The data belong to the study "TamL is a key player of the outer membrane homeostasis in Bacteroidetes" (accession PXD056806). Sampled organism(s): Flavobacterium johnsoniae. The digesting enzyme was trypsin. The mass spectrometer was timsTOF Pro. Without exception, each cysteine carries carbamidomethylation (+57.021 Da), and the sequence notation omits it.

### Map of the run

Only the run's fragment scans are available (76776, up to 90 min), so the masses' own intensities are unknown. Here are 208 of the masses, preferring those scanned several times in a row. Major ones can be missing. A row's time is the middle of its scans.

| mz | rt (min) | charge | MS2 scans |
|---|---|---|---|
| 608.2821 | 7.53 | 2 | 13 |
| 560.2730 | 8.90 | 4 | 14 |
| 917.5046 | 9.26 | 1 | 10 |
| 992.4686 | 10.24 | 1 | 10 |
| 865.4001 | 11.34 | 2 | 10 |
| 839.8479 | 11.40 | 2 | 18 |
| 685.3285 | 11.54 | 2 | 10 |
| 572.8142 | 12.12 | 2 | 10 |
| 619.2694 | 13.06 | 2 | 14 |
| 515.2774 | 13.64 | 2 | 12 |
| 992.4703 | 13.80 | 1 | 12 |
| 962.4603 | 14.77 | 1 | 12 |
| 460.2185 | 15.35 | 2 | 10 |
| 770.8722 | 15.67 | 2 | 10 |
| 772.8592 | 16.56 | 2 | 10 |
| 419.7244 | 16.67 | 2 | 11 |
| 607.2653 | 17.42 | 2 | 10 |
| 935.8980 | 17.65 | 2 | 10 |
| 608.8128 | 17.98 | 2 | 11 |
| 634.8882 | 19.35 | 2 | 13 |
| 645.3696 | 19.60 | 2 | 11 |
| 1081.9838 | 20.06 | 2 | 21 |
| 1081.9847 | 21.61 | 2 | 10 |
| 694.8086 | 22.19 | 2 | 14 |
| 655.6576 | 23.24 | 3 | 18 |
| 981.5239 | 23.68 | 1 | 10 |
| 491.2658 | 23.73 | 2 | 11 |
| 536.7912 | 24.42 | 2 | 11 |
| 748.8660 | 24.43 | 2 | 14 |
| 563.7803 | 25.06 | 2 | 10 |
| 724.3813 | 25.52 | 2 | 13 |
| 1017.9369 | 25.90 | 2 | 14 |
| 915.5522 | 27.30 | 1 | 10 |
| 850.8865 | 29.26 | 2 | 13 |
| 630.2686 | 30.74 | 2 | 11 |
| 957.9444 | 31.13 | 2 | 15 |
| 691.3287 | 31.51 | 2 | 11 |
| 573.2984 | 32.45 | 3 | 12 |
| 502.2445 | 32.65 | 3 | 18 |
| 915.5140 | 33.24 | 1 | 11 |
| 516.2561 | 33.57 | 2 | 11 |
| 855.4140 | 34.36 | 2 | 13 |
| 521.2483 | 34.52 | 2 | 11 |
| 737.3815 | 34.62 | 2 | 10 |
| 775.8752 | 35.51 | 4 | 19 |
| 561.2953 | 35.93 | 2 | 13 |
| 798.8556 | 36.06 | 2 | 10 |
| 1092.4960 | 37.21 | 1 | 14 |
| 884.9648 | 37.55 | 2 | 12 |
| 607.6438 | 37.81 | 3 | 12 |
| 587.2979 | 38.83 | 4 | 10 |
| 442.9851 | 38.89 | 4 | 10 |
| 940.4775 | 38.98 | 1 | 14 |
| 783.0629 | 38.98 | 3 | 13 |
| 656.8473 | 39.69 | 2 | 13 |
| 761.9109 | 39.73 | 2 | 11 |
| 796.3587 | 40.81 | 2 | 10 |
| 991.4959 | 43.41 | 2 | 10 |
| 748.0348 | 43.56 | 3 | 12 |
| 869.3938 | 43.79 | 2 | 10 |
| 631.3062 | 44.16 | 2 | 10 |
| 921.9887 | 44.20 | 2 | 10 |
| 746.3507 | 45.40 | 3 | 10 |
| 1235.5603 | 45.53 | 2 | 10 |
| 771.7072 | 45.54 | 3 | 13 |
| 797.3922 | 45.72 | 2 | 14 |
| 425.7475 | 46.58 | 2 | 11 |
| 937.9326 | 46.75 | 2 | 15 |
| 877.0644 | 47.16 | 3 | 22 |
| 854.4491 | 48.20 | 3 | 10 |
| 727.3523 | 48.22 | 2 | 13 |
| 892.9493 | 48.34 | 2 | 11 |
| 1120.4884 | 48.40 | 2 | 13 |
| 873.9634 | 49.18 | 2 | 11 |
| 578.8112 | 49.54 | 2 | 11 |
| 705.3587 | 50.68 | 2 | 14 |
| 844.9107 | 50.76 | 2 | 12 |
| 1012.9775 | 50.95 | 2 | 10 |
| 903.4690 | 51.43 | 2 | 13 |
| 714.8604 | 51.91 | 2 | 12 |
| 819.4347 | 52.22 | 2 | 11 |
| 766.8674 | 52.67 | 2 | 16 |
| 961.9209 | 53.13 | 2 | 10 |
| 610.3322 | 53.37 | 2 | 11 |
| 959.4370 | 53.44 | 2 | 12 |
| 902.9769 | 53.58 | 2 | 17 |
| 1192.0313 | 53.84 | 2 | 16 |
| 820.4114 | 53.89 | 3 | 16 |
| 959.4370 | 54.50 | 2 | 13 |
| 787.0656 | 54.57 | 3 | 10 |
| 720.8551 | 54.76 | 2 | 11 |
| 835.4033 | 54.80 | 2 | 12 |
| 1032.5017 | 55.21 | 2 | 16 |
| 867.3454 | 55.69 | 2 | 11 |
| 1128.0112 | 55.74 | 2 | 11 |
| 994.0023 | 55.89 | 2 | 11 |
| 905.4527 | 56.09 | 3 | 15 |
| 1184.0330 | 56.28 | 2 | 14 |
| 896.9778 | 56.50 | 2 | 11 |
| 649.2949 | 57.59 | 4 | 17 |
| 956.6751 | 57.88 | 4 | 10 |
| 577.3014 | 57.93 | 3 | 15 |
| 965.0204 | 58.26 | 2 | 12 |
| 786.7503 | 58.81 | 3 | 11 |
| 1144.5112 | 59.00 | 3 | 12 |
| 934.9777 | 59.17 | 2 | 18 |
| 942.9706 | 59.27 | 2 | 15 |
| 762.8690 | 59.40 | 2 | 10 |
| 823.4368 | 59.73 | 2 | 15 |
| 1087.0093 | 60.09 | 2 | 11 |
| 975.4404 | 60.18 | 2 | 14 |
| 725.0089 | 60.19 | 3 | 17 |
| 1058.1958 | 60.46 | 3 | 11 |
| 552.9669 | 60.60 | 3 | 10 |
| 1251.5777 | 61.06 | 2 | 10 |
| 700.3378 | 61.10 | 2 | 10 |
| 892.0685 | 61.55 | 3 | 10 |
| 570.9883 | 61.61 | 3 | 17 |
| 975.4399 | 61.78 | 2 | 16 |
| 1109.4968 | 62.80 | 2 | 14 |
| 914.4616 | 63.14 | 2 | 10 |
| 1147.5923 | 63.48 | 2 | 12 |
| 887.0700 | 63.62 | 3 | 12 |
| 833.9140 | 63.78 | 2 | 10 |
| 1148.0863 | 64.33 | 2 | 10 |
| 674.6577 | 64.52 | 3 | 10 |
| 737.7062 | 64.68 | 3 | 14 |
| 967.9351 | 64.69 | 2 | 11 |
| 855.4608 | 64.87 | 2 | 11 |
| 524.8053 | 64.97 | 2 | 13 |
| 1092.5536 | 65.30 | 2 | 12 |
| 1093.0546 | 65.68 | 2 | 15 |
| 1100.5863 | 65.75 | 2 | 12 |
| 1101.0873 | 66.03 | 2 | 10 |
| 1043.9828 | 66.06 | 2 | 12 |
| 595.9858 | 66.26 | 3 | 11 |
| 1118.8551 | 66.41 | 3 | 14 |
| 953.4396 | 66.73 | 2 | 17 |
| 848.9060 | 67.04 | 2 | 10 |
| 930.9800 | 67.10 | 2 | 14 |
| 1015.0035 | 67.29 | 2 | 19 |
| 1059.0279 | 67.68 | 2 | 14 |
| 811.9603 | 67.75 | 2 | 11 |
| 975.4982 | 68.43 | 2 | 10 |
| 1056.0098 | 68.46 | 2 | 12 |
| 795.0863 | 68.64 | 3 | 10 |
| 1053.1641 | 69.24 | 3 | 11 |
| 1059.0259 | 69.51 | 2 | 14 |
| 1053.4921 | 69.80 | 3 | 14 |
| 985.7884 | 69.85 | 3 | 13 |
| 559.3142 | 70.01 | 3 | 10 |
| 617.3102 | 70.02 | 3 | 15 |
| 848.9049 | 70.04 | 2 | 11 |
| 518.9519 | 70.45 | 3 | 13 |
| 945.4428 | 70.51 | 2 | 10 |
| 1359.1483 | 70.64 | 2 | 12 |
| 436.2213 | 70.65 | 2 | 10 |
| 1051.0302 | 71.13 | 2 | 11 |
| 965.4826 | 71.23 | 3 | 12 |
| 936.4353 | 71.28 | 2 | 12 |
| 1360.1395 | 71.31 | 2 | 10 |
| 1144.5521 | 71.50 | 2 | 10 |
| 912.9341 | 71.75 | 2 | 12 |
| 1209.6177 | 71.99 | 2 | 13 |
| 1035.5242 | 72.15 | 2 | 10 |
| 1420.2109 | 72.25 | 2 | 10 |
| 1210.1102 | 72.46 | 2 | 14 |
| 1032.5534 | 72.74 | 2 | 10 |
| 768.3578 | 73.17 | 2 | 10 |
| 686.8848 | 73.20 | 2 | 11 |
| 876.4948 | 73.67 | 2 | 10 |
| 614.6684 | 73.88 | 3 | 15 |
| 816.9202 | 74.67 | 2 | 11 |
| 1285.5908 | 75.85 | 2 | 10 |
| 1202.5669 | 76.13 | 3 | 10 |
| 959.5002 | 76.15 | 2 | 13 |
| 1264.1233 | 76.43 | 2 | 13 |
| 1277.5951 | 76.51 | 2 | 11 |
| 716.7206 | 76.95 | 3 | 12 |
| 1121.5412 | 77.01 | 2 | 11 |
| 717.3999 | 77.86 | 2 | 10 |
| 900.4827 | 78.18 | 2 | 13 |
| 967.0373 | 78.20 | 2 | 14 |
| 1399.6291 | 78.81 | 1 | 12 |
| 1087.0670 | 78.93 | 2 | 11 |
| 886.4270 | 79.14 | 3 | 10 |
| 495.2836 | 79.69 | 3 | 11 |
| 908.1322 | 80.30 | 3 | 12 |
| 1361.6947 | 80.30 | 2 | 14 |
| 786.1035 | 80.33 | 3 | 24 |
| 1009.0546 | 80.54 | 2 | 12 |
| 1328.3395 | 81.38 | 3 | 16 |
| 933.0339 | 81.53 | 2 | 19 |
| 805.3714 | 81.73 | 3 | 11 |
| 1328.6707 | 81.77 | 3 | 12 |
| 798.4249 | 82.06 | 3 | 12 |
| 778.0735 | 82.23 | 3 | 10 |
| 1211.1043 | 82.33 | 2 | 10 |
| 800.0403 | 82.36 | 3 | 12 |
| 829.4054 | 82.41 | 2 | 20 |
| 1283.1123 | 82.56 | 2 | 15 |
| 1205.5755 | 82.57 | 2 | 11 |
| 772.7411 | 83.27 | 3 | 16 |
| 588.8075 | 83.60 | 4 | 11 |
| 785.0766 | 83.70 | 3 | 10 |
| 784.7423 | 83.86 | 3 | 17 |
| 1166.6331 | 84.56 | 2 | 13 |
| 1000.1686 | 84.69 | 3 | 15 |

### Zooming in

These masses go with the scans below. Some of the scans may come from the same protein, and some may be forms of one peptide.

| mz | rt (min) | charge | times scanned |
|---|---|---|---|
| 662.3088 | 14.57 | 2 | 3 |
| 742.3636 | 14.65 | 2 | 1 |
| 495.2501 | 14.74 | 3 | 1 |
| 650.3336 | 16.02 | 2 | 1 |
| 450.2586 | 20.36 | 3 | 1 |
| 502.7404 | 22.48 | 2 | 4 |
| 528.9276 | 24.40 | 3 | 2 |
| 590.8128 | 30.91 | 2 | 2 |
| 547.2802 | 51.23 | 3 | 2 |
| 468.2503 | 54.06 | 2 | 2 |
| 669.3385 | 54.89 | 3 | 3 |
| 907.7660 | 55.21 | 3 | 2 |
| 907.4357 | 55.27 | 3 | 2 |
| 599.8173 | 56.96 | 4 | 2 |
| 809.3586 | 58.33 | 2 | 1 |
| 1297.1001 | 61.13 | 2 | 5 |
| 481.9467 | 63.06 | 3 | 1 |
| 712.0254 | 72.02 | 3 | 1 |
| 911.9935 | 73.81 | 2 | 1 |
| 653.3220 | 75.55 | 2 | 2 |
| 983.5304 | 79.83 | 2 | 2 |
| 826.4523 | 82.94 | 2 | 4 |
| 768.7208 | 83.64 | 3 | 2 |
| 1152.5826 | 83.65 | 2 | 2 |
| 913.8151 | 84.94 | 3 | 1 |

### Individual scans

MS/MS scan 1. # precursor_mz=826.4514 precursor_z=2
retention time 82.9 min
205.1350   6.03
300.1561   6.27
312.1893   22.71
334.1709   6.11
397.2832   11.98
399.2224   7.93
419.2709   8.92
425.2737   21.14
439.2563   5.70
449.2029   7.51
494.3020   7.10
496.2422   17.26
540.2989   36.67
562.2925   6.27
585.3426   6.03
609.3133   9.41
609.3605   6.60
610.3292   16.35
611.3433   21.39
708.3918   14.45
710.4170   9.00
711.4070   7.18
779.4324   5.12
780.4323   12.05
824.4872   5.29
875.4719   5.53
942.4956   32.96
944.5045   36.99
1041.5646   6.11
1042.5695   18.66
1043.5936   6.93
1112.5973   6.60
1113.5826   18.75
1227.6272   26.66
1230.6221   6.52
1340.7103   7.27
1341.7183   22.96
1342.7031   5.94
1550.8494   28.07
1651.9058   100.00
What each peak is:
1651.9058,p
944.5045,b9
540.2989,b5
942.4956,y8
1550.8494,y14
1227.6272,y11
312.1893,b3
611.3433,b6
425.2737,b4
496.2422,y4
708.3918,y6
397.2832,a4
710.4170,b7
399.2224,internal-IDAV
449.2029,internal-DAVY
1340.7103,y12
1043.5936,b10
609.3605,internal-PIIDAV
1112.5973,y10
300.1561,internal-IDA
1041.5646,y9
439.2563,internal-PIID
779.4324,y7
Putative peptide: TPIIDAVYAVLYEGK
How sure: 0.99
Protein: Glycerol-3-phosphate dehydrogenase (Fjoh_0762, A5FLX1)

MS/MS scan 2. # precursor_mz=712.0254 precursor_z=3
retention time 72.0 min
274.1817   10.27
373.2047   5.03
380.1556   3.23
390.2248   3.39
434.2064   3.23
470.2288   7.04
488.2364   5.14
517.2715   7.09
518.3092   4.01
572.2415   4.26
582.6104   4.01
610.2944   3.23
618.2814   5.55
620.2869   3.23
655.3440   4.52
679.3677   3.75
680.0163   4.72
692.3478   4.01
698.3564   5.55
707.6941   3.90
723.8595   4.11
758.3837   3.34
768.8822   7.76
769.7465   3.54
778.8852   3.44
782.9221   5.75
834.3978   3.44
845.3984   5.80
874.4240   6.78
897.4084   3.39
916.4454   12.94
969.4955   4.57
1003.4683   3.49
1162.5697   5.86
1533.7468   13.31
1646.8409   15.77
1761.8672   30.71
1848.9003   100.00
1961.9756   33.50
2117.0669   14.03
What each peak is:
1848.9003,y17
1961.9756,y18
1761.8672,y16
1646.8409,y15
1533.7468,y14
916.4454,y17-NH3++
517.2715,y9++
470.2288,b5-H2O
1162.5697,y10
618.2814,y5
488.2364,b5
373.2047,b4
723.8595,y13++
758.3837,y14-H2O++
Putative peptide: ATISDLSNAVESLSKNDDVR
How sure: 0.90
Protein: Enoyl-CoA hydratase/isomerase (Fjoh_0936, A5FLF7)

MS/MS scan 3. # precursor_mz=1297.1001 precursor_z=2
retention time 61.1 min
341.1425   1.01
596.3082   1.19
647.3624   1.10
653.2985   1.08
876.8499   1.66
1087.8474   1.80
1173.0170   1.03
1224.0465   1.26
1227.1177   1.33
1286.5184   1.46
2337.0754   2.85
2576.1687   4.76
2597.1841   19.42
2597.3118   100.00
What each peak is:
2337.0754,y23
1224.0465,y24-H2O++
647.3624,y6
Putative peptide: QQPDQIYN(+0.98)GANDDASGVTAVAQMAK
How sure: 0.40
Other contenders: QQPDQIYNGAN(+0.98)DDASGVTAVAQMAK, 0.10; none of these, 0.50
Protein: Peptidase family M28 (SAMN05444388_103440, A0A1M5LFZ9), if the peptide is right

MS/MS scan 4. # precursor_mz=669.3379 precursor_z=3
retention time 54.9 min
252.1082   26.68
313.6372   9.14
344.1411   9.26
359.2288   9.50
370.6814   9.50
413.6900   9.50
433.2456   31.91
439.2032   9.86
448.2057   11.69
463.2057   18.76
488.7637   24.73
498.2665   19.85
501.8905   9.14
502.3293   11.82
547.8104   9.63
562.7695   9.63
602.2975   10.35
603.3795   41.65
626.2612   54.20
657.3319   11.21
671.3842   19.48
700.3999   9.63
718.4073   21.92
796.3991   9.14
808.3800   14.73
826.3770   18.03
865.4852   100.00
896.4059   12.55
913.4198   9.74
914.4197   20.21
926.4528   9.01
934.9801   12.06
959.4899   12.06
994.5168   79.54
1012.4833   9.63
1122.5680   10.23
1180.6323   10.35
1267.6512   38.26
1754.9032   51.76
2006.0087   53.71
What each peak is:
865.4852,y7
994.5168,y8
626.2612,b5
1754.9032,y15
603.3795,y5
1267.6512,y11
433.2456,y7++
252.1082,b2
488.7637,y8-H2O++
718.4073,y6
463.2057,b4
826.3770,b7
808.3800,b7-H2O
896.4059,b8-NH3
934.9801,y16++
502.3293,y4
448.2057,b8-H2O++
1180.6323,y10
913.4198,b8
700.3999,y6-H2O
1012.4833,b9
413.6900,b7++
313.6372,b5++
926.4528,y16-NH3++
Putative peptide: HNPNYLSSVEFDTNKLK
How sure: 0.99
Protein: Glycerol-3-phosphate dehydrogenase (Fjoh_0762, A5FLX1)

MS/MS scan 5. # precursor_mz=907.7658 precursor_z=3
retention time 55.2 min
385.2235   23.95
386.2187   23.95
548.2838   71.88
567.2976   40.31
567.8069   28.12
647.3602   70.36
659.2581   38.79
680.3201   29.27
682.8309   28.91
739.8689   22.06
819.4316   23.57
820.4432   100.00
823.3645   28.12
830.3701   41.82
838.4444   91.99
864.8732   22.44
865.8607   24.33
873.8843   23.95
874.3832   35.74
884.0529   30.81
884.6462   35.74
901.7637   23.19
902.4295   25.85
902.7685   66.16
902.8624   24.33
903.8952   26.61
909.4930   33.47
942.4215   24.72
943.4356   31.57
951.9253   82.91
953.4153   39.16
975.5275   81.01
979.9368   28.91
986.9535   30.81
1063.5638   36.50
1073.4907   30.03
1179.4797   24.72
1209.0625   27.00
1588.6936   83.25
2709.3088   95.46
What each peak is:
820.4432,b7-H2O
838.4444,b7
1588.6936,b14
951.9253,b18++
975.5275,y10
548.2838,y5
647.3602,y6
830.3701,b15++
567.2976,y12++
874.3832,b16++ isotope
942.4215,y19++
385.2235,b3
873.8843,b16++
819.4316,y8
901.7637,p-H2O+++
864.8732,b16-H2O++
Putative peptide: KQQPDQIYN(+0.98)GANDDASGVTAVAQMAK
How sure: 0.60
Other contenders: KQQPDQIYNGAN(+0.98)DDASGVTAVAQMAK, 0.20; none of these, 0.20
Protein: Peptidase family M28 (SAMN05444388_103440, A0A1M5LFZ9), if the peptide is right

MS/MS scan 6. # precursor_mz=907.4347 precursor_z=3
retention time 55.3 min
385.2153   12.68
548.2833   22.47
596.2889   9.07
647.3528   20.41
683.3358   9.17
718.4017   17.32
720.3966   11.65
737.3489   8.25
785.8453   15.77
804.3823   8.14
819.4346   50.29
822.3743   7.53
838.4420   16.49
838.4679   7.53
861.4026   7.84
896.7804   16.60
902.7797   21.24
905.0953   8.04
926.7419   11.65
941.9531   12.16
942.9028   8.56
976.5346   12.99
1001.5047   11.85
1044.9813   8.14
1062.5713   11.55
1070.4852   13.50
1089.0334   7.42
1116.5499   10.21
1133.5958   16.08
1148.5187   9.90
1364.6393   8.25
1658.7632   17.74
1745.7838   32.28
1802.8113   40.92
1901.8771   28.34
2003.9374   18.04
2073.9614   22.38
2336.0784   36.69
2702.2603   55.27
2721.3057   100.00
What each peak is:
819.4346,y8
1802.8113,b17
2336.0784,y23
1745.7838,b16
1901.8771,b18
548.2833,y5
2073.9614,b20
647.3528,y6
1658.7632,b15
718.4017,y7
838.4420,b7
1133.5958,y12
785.8453,b14-NH3++
385.2153,b3
1001.5047,b8
1062.5713,y11
1116.5499,y12-NH3
942.9028,b18-NH3++
Putative peptide: KQQPDQIYNGANDDASGVTAVAQMAK
How sure: 0.90
Protein: Peptidase family M28 (SAMN05444388_103440, A0A1M5LFZ9)

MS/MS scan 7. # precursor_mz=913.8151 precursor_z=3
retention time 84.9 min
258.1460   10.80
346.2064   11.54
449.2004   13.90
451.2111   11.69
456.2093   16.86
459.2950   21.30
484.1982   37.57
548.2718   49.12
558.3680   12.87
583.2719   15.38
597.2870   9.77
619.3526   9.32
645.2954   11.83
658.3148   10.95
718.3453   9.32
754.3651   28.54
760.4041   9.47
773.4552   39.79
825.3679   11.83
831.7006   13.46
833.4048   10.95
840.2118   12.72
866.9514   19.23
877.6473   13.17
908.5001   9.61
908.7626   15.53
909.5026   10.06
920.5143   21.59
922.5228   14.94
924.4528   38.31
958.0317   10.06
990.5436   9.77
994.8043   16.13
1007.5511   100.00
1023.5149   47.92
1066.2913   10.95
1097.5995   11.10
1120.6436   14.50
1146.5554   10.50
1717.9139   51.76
What each peak is:
1007.5511,y9
548.2718,b5
1023.5149,b9
773.4552,y7
924.4528,b8
920.5143,y8
459.2950,y4
1120.6436,y10
449.2004,b4
558.3680,y5
645.2954,b6-NH3
825.3679,b7
346.2064,y3
258.1460,y2-NH3
958.0317,y17++
597.2870,internal-PQEEL
990.5436,y9-NH3
908.5001,y16++
Putative peptide: DYGLVNYVVPQEELLSFTNVIAQK
How sure: 0.99
Protein: Enoyl-CoA hydratase/isomerase (Fjoh_0936, A5FLF7)

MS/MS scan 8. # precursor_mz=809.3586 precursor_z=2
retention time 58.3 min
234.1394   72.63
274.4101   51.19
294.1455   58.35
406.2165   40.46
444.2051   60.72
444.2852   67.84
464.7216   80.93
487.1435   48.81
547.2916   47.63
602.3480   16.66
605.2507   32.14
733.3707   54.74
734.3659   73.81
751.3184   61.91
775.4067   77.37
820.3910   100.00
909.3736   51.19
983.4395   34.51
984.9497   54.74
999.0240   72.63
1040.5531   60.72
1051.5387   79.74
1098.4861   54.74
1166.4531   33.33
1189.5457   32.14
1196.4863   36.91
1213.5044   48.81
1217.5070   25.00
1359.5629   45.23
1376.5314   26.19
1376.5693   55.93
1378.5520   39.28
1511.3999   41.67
What each peak is:
820.3910,y7
1376.5693,y11
1098.4861,y9
909.3736,b7-H2O
1213.5044,y10
1359.5629,y11-NH3
1196.4863,y10-NH3
983.4395,y8
Putative peptide: IQYDDYEGWVDSK
How sure: 0.90
Protein: SH3 domain-containing protein (SAMN05444388_102141, A0A1M6XPC8)

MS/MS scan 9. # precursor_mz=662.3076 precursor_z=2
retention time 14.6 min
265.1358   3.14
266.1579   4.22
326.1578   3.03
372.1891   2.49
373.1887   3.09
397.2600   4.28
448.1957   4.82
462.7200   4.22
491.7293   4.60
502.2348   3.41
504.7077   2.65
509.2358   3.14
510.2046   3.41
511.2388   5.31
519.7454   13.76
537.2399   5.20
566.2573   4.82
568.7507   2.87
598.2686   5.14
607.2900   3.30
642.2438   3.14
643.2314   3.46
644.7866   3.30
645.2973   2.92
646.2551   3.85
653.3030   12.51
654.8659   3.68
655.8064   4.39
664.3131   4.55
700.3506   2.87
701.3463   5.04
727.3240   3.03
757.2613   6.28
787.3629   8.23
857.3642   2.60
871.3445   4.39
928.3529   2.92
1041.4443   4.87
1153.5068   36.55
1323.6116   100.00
What each peak is:
1323.6116,p
1153.5068,y11
519.7454,y10++
653.3030,p-H2O++
787.3629,y7
511.2388,y10-NH3++
537.2399,b6
397.2600,y3
462.7200,y8++
568.7507,y11-NH3++
700.3506,y6
Putative peptide: GLN(+0.98)GGHSGMDIHK
How sure: 0.99
Protein: Cytosol non-specific dipeptidase (Fjoh_2400, A5FH86)

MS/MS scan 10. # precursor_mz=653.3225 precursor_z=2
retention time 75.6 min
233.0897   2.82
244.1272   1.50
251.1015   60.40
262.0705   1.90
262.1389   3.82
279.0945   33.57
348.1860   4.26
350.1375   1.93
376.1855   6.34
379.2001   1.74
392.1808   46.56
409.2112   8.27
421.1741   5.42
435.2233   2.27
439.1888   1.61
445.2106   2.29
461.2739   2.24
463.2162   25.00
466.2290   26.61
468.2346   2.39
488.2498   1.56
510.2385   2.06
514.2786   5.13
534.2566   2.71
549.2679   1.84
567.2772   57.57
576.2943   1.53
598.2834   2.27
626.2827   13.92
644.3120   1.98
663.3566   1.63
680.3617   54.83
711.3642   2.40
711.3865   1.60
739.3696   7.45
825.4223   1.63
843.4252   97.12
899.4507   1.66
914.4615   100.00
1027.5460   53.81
What each peak is:
914.4615,y8
843.4252,y7
251.1015,a2
567.2772,y5
680.3617,y6
1027.5460,y9
392.1808,b3
279.0945,b2
466.2290,y4
463.2162,b4
626.2827,b5
409.2112,y3
739.3696,b6
421.1741,internal-TGFD
514.2786,y9++
262.1389,y2
445.2106,b4-H2O
435.2233,a4
598.2834,a5
461.2739,internal-LAYI
644.3120,p-H2O++
549.2679,y5-H2O
825.4223,y7-H2O
244.1272,y2-H2O
Putative peptide: DYLAYITGFDK
How sure: 0.99
Protein: Peptidase family M28 (SAMN05444388_103440, A0A1M5LFZ9)

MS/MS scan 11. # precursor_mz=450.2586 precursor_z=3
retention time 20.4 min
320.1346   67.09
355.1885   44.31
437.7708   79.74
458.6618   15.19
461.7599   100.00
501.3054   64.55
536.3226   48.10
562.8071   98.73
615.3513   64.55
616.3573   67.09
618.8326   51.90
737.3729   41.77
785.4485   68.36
What each peak is:
461.7599,y8++
785.4485,y7
501.3054,y4
615.3513,y5
Putative peptide: LLAEHLGNPEKK
How sure: 0.90
Protein: Dihydrofolate synthase/folylpolyglutamate synthase (SAMN05444388_103447, A0A1M5LHG5)

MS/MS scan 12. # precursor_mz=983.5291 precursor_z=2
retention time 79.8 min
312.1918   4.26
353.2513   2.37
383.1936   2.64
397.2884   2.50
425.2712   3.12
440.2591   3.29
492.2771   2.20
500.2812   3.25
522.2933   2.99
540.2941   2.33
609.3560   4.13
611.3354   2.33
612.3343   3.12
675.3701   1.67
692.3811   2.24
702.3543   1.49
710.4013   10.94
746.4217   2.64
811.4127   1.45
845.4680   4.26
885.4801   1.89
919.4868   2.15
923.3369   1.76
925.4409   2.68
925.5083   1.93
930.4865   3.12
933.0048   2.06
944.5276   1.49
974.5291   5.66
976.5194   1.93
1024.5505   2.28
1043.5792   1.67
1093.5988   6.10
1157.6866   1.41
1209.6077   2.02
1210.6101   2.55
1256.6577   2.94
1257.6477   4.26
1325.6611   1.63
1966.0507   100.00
Compared with scan 1, the neutral mass is about 314.16 Da heavier. Recurring here: that scan's b3, b4, b5, b6, b7 and b10. Shifted by that mass: scan 1's y7 to 1093.5988 (y10 here), y8 to 1256.6577 (y11 here).
What each peak is:
1966.0507,p
710.4013,b7
1093.5988,y10
974.5291,p-H2O++
312.1918,b3
609.3560,internal-PIIDAV
500.2812,y5-H2O
425.2712,b4
522.2933,b5-H2O
1256.6577,y11
540.2941,b5
611.3354,b6
933.0048,y17++
1043.5792,b10
944.5276,b9
Putative peptide: TPIIDAVYAVLYEGKDAK
How sure: 0.99
Protein: Glycerol-3-phosphate dehydrogenase (Fjoh_0762, A5FLX1)

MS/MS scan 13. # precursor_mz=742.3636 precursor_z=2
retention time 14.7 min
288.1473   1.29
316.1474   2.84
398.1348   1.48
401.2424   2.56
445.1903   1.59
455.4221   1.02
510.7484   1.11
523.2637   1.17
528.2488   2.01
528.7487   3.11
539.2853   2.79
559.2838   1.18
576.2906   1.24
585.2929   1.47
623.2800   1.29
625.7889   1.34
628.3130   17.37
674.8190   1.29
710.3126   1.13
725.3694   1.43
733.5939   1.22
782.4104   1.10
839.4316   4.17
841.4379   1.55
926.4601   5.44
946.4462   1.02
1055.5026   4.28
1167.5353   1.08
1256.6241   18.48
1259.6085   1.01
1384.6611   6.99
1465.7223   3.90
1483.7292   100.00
What each peak is:
1483.7292,p
628.3130,y12++
1384.6611,y13
926.4601,y9
1055.5026,y10
839.4316,y8
316.1474,b3
539.2853,y5
528.2488,y10++
576.2906,y11-NH3++
782.4104,y7
Putative peptide: VESIESGKDGYTAK
How sure: 0.99
Protein: DUF3221 domain-containing protein (SAMN05444388_11147, A0A1M5TA85)

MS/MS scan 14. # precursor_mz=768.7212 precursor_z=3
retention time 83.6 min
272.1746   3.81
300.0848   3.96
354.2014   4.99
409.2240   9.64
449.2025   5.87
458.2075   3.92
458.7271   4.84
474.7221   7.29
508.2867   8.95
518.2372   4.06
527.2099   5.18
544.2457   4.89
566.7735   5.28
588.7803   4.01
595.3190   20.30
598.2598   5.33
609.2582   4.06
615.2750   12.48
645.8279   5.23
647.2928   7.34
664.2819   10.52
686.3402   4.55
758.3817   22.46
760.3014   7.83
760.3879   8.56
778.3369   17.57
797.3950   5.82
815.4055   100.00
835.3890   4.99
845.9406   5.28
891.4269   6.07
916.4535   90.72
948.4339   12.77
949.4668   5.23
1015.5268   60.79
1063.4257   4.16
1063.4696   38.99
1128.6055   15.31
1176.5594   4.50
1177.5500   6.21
What each peak is:
815.4055,y7
916.4535,y8
1015.5268,y9
1063.4696,b10
758.3817,y6
595.3190,y5
778.3369,b7
1128.6055,y10
948.4339,b9
615.2750,b6
409.2240,y3
508.2867,y4
891.4269,b8
449.2025,internal-YLGD
797.3950,y7-H2O
527.2099,b5-NH3
544.2457,b5
458.7271,y8++
1176.5594,b11
Putative peptide: NINDSAYLGDLLVTGYSVFSR
How sure: 0.99
Protein: Glycerol-3-phosphate dehydrogenase (Fjoh_0762, A5FLX1)

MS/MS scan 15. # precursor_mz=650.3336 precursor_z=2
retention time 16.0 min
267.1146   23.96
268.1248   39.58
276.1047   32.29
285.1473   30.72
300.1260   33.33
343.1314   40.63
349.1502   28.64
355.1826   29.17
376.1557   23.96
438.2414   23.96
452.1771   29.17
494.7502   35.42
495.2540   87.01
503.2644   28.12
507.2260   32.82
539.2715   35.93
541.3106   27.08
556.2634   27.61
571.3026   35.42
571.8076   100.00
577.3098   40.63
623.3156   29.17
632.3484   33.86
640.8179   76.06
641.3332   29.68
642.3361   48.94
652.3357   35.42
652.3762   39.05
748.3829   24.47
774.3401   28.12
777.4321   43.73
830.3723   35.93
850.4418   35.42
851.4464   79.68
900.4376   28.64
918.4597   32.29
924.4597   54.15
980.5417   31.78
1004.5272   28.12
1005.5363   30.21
What each peak is:
495.2540,y5
571.3026,y10++
850.4418,y8
641.3332,p-H2O++
623.3156,y6
Putative peptide: SAYKLNQGYGAK
How sure: 0.90
Protein: Glycerol-3-phosphate dehydrogenase (Fjoh_0762, A5FLX1)

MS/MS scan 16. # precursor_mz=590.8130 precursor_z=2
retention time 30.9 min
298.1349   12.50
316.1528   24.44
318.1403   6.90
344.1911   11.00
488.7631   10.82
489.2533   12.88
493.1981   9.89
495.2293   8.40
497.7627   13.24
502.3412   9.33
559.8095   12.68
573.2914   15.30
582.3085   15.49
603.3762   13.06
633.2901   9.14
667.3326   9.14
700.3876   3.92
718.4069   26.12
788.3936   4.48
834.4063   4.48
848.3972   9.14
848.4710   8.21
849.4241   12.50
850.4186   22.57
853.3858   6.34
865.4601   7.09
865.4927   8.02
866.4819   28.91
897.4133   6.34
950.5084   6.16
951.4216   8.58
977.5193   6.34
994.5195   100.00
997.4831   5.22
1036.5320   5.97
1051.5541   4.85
Compared with scan 4, the neutral mass is about 825.38 Da lighter. Shared peaks include scan 4's y4, y5, y6, y7 and y8.
What each peak is:
994.5195,y8
718.4069,y6
316.1528,b3
582.3085,p-NH3++
497.7627,y8++
603.3762,y5
489.2533,y8-NH3++
298.1349,b3-H2O
344.1911,internal-TNK
488.7631,y8-H2O++
502.3412,y4
865.4927,y7
700.3876,y6-H2O
Putative peptide: SVEFDTNKLK
How sure: 0.99
Protein: Glycerol-3-phosphate dehydrogenase (Fjoh_0762, A5FLX1)

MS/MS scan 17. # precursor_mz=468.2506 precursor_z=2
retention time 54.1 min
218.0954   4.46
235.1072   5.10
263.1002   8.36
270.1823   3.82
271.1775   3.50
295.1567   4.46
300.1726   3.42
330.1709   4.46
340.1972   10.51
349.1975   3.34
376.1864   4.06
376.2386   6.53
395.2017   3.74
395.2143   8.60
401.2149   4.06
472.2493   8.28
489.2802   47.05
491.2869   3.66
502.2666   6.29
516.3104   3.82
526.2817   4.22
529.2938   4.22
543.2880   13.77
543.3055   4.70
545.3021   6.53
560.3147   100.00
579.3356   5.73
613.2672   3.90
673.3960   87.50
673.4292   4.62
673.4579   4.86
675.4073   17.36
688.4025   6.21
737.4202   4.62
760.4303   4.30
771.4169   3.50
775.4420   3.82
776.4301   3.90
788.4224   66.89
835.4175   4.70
What each peak is:
560.3147,y5
673.3960,y6
788.4224,y7
489.2802,y4
543.2880,y5-NH3
263.1002,b2
472.2493,y4-NH3
235.1072,a2
376.1864,b3
271.1775,y2-NH3
Putative peptide: FDLANSLR
How sure: 0.99
Protein: Cytosol non-specific dipeptidase (Fjoh_2400, A5FH86)

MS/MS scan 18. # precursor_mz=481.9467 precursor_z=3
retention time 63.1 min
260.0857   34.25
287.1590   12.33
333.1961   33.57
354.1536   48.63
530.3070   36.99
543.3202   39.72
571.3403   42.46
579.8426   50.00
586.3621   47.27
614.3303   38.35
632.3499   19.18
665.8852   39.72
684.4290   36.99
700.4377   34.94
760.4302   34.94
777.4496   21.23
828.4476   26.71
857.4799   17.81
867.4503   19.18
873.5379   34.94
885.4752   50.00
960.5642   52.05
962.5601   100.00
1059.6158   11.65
What each peak is:
960.5642,y8
579.8426,y10++
571.3403,y10-NH3++
665.8852,y12++
614.3303,y5-H2O
530.3070,y9++
760.4302,y6
333.1961,y2
632.3499,y5
1059.6158,y9
Putative peptide: IGDVVSLKGEIWK
How sure: 0.99
Protein: DUF3221 domain-containing protein (SAMN05444388_11147, A0A1M5TA85)

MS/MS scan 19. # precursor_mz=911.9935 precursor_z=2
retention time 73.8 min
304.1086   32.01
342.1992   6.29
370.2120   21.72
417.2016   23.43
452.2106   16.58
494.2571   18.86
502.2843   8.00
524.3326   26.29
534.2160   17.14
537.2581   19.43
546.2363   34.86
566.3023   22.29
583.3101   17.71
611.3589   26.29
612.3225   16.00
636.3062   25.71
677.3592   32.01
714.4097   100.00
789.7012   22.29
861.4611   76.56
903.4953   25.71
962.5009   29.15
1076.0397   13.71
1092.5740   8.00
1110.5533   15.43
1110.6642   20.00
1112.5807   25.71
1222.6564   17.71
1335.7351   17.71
What each peak is:
714.4097,b7
861.4611,b8
962.5009,b9
524.3326,y4
611.3589,y5
583.3101,b6-H2O
1222.6564,y10
1335.7351,y11
342.1992,internal-DLI
Putative peptide: LASTDLIFTSYSIVHR
How sure: 0.90
Protein: Non-specific serine/threonine protein kinase (Fjoh_1760, A5FJ22)

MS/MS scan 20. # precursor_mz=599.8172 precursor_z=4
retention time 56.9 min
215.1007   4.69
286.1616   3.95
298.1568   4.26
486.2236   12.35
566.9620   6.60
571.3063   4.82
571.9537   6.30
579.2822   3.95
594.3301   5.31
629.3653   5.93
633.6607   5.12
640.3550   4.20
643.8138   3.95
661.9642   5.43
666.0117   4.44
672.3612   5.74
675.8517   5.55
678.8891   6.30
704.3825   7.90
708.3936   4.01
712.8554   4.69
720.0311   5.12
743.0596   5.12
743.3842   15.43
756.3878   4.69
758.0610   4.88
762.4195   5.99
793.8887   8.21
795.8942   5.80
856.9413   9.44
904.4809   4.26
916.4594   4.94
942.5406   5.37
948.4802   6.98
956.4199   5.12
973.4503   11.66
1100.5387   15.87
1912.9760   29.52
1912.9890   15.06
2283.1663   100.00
What each peak is:
2283.1663,y20
1912.9760,y16
486.2236,y8++
856.9413,y14++
704.3825,y18+++
948.4802,y16-NH3++
571.3063,b6
215.1007,internal-DV
904.4809,y15-H2O++
640.3550,b12-H2O++
Putative peptide: IGDVVSLKGEIWKTDDENHIK
How sure: 0.90
Protein: DUF3221 domain-containing protein (SAMN05444388_11147, A0A1M5TA85)

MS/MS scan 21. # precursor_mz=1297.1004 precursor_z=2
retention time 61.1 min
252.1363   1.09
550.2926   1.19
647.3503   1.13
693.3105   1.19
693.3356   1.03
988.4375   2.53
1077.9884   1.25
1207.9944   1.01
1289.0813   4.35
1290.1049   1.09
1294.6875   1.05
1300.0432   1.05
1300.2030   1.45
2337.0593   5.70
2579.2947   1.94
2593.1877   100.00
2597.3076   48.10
What each peak is:
2593.1877,p
2337.0593,y23
988.4375,b8
693.3105,b6-NH3
647.3503,y6
Putative peptide: QQPDQIYN(+0.98)GANDDASGVTAVAQMAK
How sure: 0.50
Other contenders: QQPDQ(+0.98)IYNGANDDASGVTAVAQMAK, 0.05; none of these, 0.45
Protein: Peptidase family M28 (SAMN05444388_103440, A0A1M5LFZ9), if the peptide is right

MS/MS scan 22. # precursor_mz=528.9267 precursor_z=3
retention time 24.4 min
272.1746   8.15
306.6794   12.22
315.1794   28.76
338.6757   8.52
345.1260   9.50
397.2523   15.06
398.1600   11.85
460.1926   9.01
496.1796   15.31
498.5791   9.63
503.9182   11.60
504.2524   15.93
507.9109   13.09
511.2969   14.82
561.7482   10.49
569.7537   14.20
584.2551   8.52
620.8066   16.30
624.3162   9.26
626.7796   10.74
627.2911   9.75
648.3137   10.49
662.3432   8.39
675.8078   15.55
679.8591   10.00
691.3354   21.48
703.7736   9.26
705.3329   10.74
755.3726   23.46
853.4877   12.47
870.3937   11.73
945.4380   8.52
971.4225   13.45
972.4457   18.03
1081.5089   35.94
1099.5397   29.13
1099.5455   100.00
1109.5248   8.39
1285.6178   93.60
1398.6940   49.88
What each peak is:
1285.6178,y10
1398.6940,y11
1081.5089,y9-H2O
1099.5397,y9
315.1794,internal-WK
755.3726,y6
691.3354,y11-NH3++
496.1796,internal-DENH
397.2523,y3
511.2969,y4
870.3937,y7
945.4380,b8
Putative peptide: GEIWKTDDENHIK
How sure: 0.99
Protein: DUF3221 domain-containing protein (SAMN05444388_11147, A0A1M5TA85)

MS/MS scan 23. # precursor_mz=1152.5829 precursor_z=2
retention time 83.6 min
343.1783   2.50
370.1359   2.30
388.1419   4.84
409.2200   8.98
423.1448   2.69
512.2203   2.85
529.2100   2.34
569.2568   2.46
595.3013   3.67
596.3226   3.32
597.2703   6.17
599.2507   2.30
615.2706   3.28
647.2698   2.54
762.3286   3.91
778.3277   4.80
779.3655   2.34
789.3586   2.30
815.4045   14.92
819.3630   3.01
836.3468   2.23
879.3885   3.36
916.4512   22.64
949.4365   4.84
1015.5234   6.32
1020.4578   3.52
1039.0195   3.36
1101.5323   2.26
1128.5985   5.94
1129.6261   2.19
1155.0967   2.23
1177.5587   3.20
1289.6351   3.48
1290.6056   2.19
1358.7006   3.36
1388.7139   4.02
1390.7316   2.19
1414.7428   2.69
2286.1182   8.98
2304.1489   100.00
Same neutral mass as scan 14, at another charge and at about the same time. Shared peaks include scan 14's b6, b7, y3, y7, y8, y9 and y10.
What each peak is:
2304.1489,p
916.4512,y8
815.4045,y7
409.2200,y3
1015.5234,y9
597.2703,b6-H2O
1128.5985,y10
778.3277,b7
1388.7139,b13
1289.6351,b12
1039.0195,y19++
615.2706,b6
Putative peptide: NINDSAYLGDLLVTGYSVFSR
How sure: 0.90
Protein: Glycerol-3-phosphate dehydrogenase (Fjoh_0762, A5FLX1)

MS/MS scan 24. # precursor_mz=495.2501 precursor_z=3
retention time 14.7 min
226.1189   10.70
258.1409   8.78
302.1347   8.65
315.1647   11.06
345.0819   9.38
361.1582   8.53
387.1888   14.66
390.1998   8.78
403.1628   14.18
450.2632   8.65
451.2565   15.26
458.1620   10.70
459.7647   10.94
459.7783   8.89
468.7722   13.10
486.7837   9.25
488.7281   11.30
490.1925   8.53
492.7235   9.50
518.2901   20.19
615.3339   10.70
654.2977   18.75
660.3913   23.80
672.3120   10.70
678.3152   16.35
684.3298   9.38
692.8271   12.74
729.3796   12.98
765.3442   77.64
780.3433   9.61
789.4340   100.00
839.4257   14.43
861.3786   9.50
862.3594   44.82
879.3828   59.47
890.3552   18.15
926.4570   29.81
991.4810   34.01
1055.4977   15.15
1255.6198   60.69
Same neutral mass as scan 13, in a different charge state and at about the same time. Shared peaks include scan 13's y8, y9 and y10.
What each peak is:
1255.6198,y12
926.4570,y9
654.2977,y6
1055.4977,y10
839.4257,y8
692.8271,y13++
684.3298,b7-H2O
390.1998,y11+++
Putative peptide: VESIESGKDGYTAK
How sure: 0.90
Protein: DUF3221 domain-containing protein (SAMN05444388_11147, A0A1M5TA85)

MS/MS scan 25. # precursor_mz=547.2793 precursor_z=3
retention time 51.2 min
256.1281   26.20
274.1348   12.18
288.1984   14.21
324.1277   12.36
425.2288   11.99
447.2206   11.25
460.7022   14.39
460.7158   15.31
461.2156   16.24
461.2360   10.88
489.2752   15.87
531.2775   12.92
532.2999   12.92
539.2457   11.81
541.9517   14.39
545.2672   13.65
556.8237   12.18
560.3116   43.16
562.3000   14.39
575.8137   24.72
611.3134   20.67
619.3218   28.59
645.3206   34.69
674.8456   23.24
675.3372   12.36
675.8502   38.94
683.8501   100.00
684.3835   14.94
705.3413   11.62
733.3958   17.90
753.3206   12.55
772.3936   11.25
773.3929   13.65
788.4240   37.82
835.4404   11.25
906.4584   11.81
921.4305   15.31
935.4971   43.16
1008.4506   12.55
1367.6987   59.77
Relative to scan 17, the neutral mass is about 704.33 Da heavier. Shared peaks include scan 17's y4, y5 and y7.
What each peak is:
683.8501,y12++
560.3116,y5
935.4971,y8
788.4240,y7
619.3218,y11++
256.1281,b3-H2O
575.8137,y10++
674.8456,y12-H2O++
733.3958,y13++
489.2752,y4
288.1984,y2
532.2999,y9++
675.3372,y12-NH3++
274.1348,b3
705.3413,b7
447.2206,internal-FDLA
Putative peptide: SSVESSKFDLANSLR
How sure: 0.98
Protein: Cytosol non-specific dipeptidase (Fjoh_2400, A5FH86)

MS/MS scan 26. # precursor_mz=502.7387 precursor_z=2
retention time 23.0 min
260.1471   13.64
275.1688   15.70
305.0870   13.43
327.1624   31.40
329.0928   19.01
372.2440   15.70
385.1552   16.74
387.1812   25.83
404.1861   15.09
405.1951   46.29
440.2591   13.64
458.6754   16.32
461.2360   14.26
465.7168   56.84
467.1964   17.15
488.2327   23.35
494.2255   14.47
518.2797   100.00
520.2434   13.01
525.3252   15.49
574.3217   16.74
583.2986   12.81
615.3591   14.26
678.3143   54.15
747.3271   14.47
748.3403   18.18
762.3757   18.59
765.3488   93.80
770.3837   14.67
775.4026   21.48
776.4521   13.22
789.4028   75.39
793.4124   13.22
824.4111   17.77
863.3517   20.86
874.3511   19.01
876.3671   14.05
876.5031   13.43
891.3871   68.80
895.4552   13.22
What each peak is: no ion series assigned
Putative peptide: unidentified

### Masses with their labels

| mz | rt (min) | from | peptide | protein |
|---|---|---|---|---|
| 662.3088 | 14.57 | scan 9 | GLN(+0.98)GGHSGMDIHK | Cytosol non-specific dipeptidase (A5FH86) |
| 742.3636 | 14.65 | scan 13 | VESIESGKDGYTAK | DUF3221 domain-containing protein (A0A1M5TA85) |
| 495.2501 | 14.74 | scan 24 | VESIESGKDGYTAK | DUF3221 domain-containing protein (A0A1M5TA85) |
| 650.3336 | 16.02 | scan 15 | SAYKLNQGYGAK | Glycerol-3-phosphate dehydrogenase (A5FLX1) |
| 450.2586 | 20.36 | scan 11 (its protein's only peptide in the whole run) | LLAEHLGNPEKK | Dihydrofolate synthase/folylpolyglutamate synthase (A0A1M5LHG5) (rests on one peptide) |
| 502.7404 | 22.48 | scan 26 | unassigned | - |
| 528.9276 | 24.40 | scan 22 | GEIWKTDDENHIK | DUF3221 domain-containing protein (A0A1M5TA85) |
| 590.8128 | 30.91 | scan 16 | SVEFDTNKLK | Glycerol-3-phosphate dehydrogenase (A5FLX1) |
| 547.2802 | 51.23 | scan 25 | SSVESSKFDLANSLR | Cytosol non-specific dipeptidase (A5FH86) |
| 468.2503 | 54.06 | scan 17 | FDLANSLR | Cytosol non-specific dipeptidase (A5FH86) |
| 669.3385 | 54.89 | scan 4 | HNPNYLSSVEFDTNKLK | Glycerol-3-phosphate dehydrogenase (A5FLX1) |
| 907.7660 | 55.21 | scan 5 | KQQPDQIYN(+0.98)GANDDASGVTAVAQMAK (uncertain) | Peptidase family M28 (A0A1M5LFZ9), if the peptide is right |
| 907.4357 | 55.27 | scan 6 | KQQPDQIYNGANDDASGVTAVAQMAK | Peptidase family M28 (A0A1M5LFZ9) |
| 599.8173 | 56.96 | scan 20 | IGDVVSLKGEIWKTDDENHIK | DUF3221 domain-containing protein (A0A1M5TA85) |
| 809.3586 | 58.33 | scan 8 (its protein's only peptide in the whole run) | IQYDDYEGWVDSK | SH3 domain-containing protein (A0A1M6XPC8) (rests on one peptide) |
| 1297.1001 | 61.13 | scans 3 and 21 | QQPDQIYN(+0.98)GANDDASGVTAVAQMAK (uncertain) | Peptidase family M28 (A0A1M5LFZ9), if the peptide is right |
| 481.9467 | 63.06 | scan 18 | IGDVVSLKGEIWK | DUF3221 domain-containing protein (A0A1M5TA85) |
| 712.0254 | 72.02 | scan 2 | ATISDLSNAVESLSKNDDVR | Enoyl-CoA hydratase/isomerase (A5FLF7) |
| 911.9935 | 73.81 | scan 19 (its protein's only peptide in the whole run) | LASTDLIFTSYSIVHR | Non-specific serine/threonine protein kinase (A5FJ22) (rests on one peptide) |
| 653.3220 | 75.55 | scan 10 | DYLAYITGFDK | Peptidase family M28 (A0A1M5LFZ9) |
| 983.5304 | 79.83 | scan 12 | TPIIDAVYAVLYEGKDAK | Glycerol-3-phosphate dehydrogenase (A5FLX1) |
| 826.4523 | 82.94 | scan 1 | TPIIDAVYAVLYEGK | Glycerol-3-phosphate dehydrogenase (A5FLX1) |
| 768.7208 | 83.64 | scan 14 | NINDSAYLGDLLVTGYSVFSR | Glycerol-3-phosphate dehydrogenase (A5FLX1) |
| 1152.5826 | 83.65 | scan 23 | NINDSAYLGDLLVTGYSVFSR | Glycerol-3-phosphate dehydrogenase (A5FLX1) |
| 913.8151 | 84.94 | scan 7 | DYGLVNYVVPQEELLSFTNVIAQK | Enoyl-CoA hydratase/isomerase (A5FLF7) |

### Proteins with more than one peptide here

- Scans 1, 4, 12, 14, 15, 16 and 23: 6 peptides of Glycerol-3-phosphate dehydrogenase (Fjoh_0762, A5FLX1). These scans cover residues 48-64, 238-258 and 291-320 of its 331 residues.
- Scans 2 and 7: 2 peptides of Enoyl-CoA hydratase/isomerase (Fjoh_0936, A5FLF7). These scans cover residues 31-50 and 176-199 of its 260 residues.
- Scans 6 and 10: 2 peptides of Peptidase family M28 (SAMN05444388_103440, A0A1M5LFZ9). These scans cover residues 134-159 and 216-226 of its 325 residues. Scans 3, 5 and 21 may belong here too.
- Scans 9, 17 and 25: 3 peptides of Cytosol non-specific dipeptidase (Fjoh_2400, A5FH86). These scans cover residues 211-223 and 367-381 of its 486 residues.
- Scans 13, 18, 20, 22 and 24: 4 peptides of DUF3221 domain-containing protein (SAMN05444388_11147, A0A1M5TA85). These scans cover residues 35-48 and 77-97 of its 105 residues.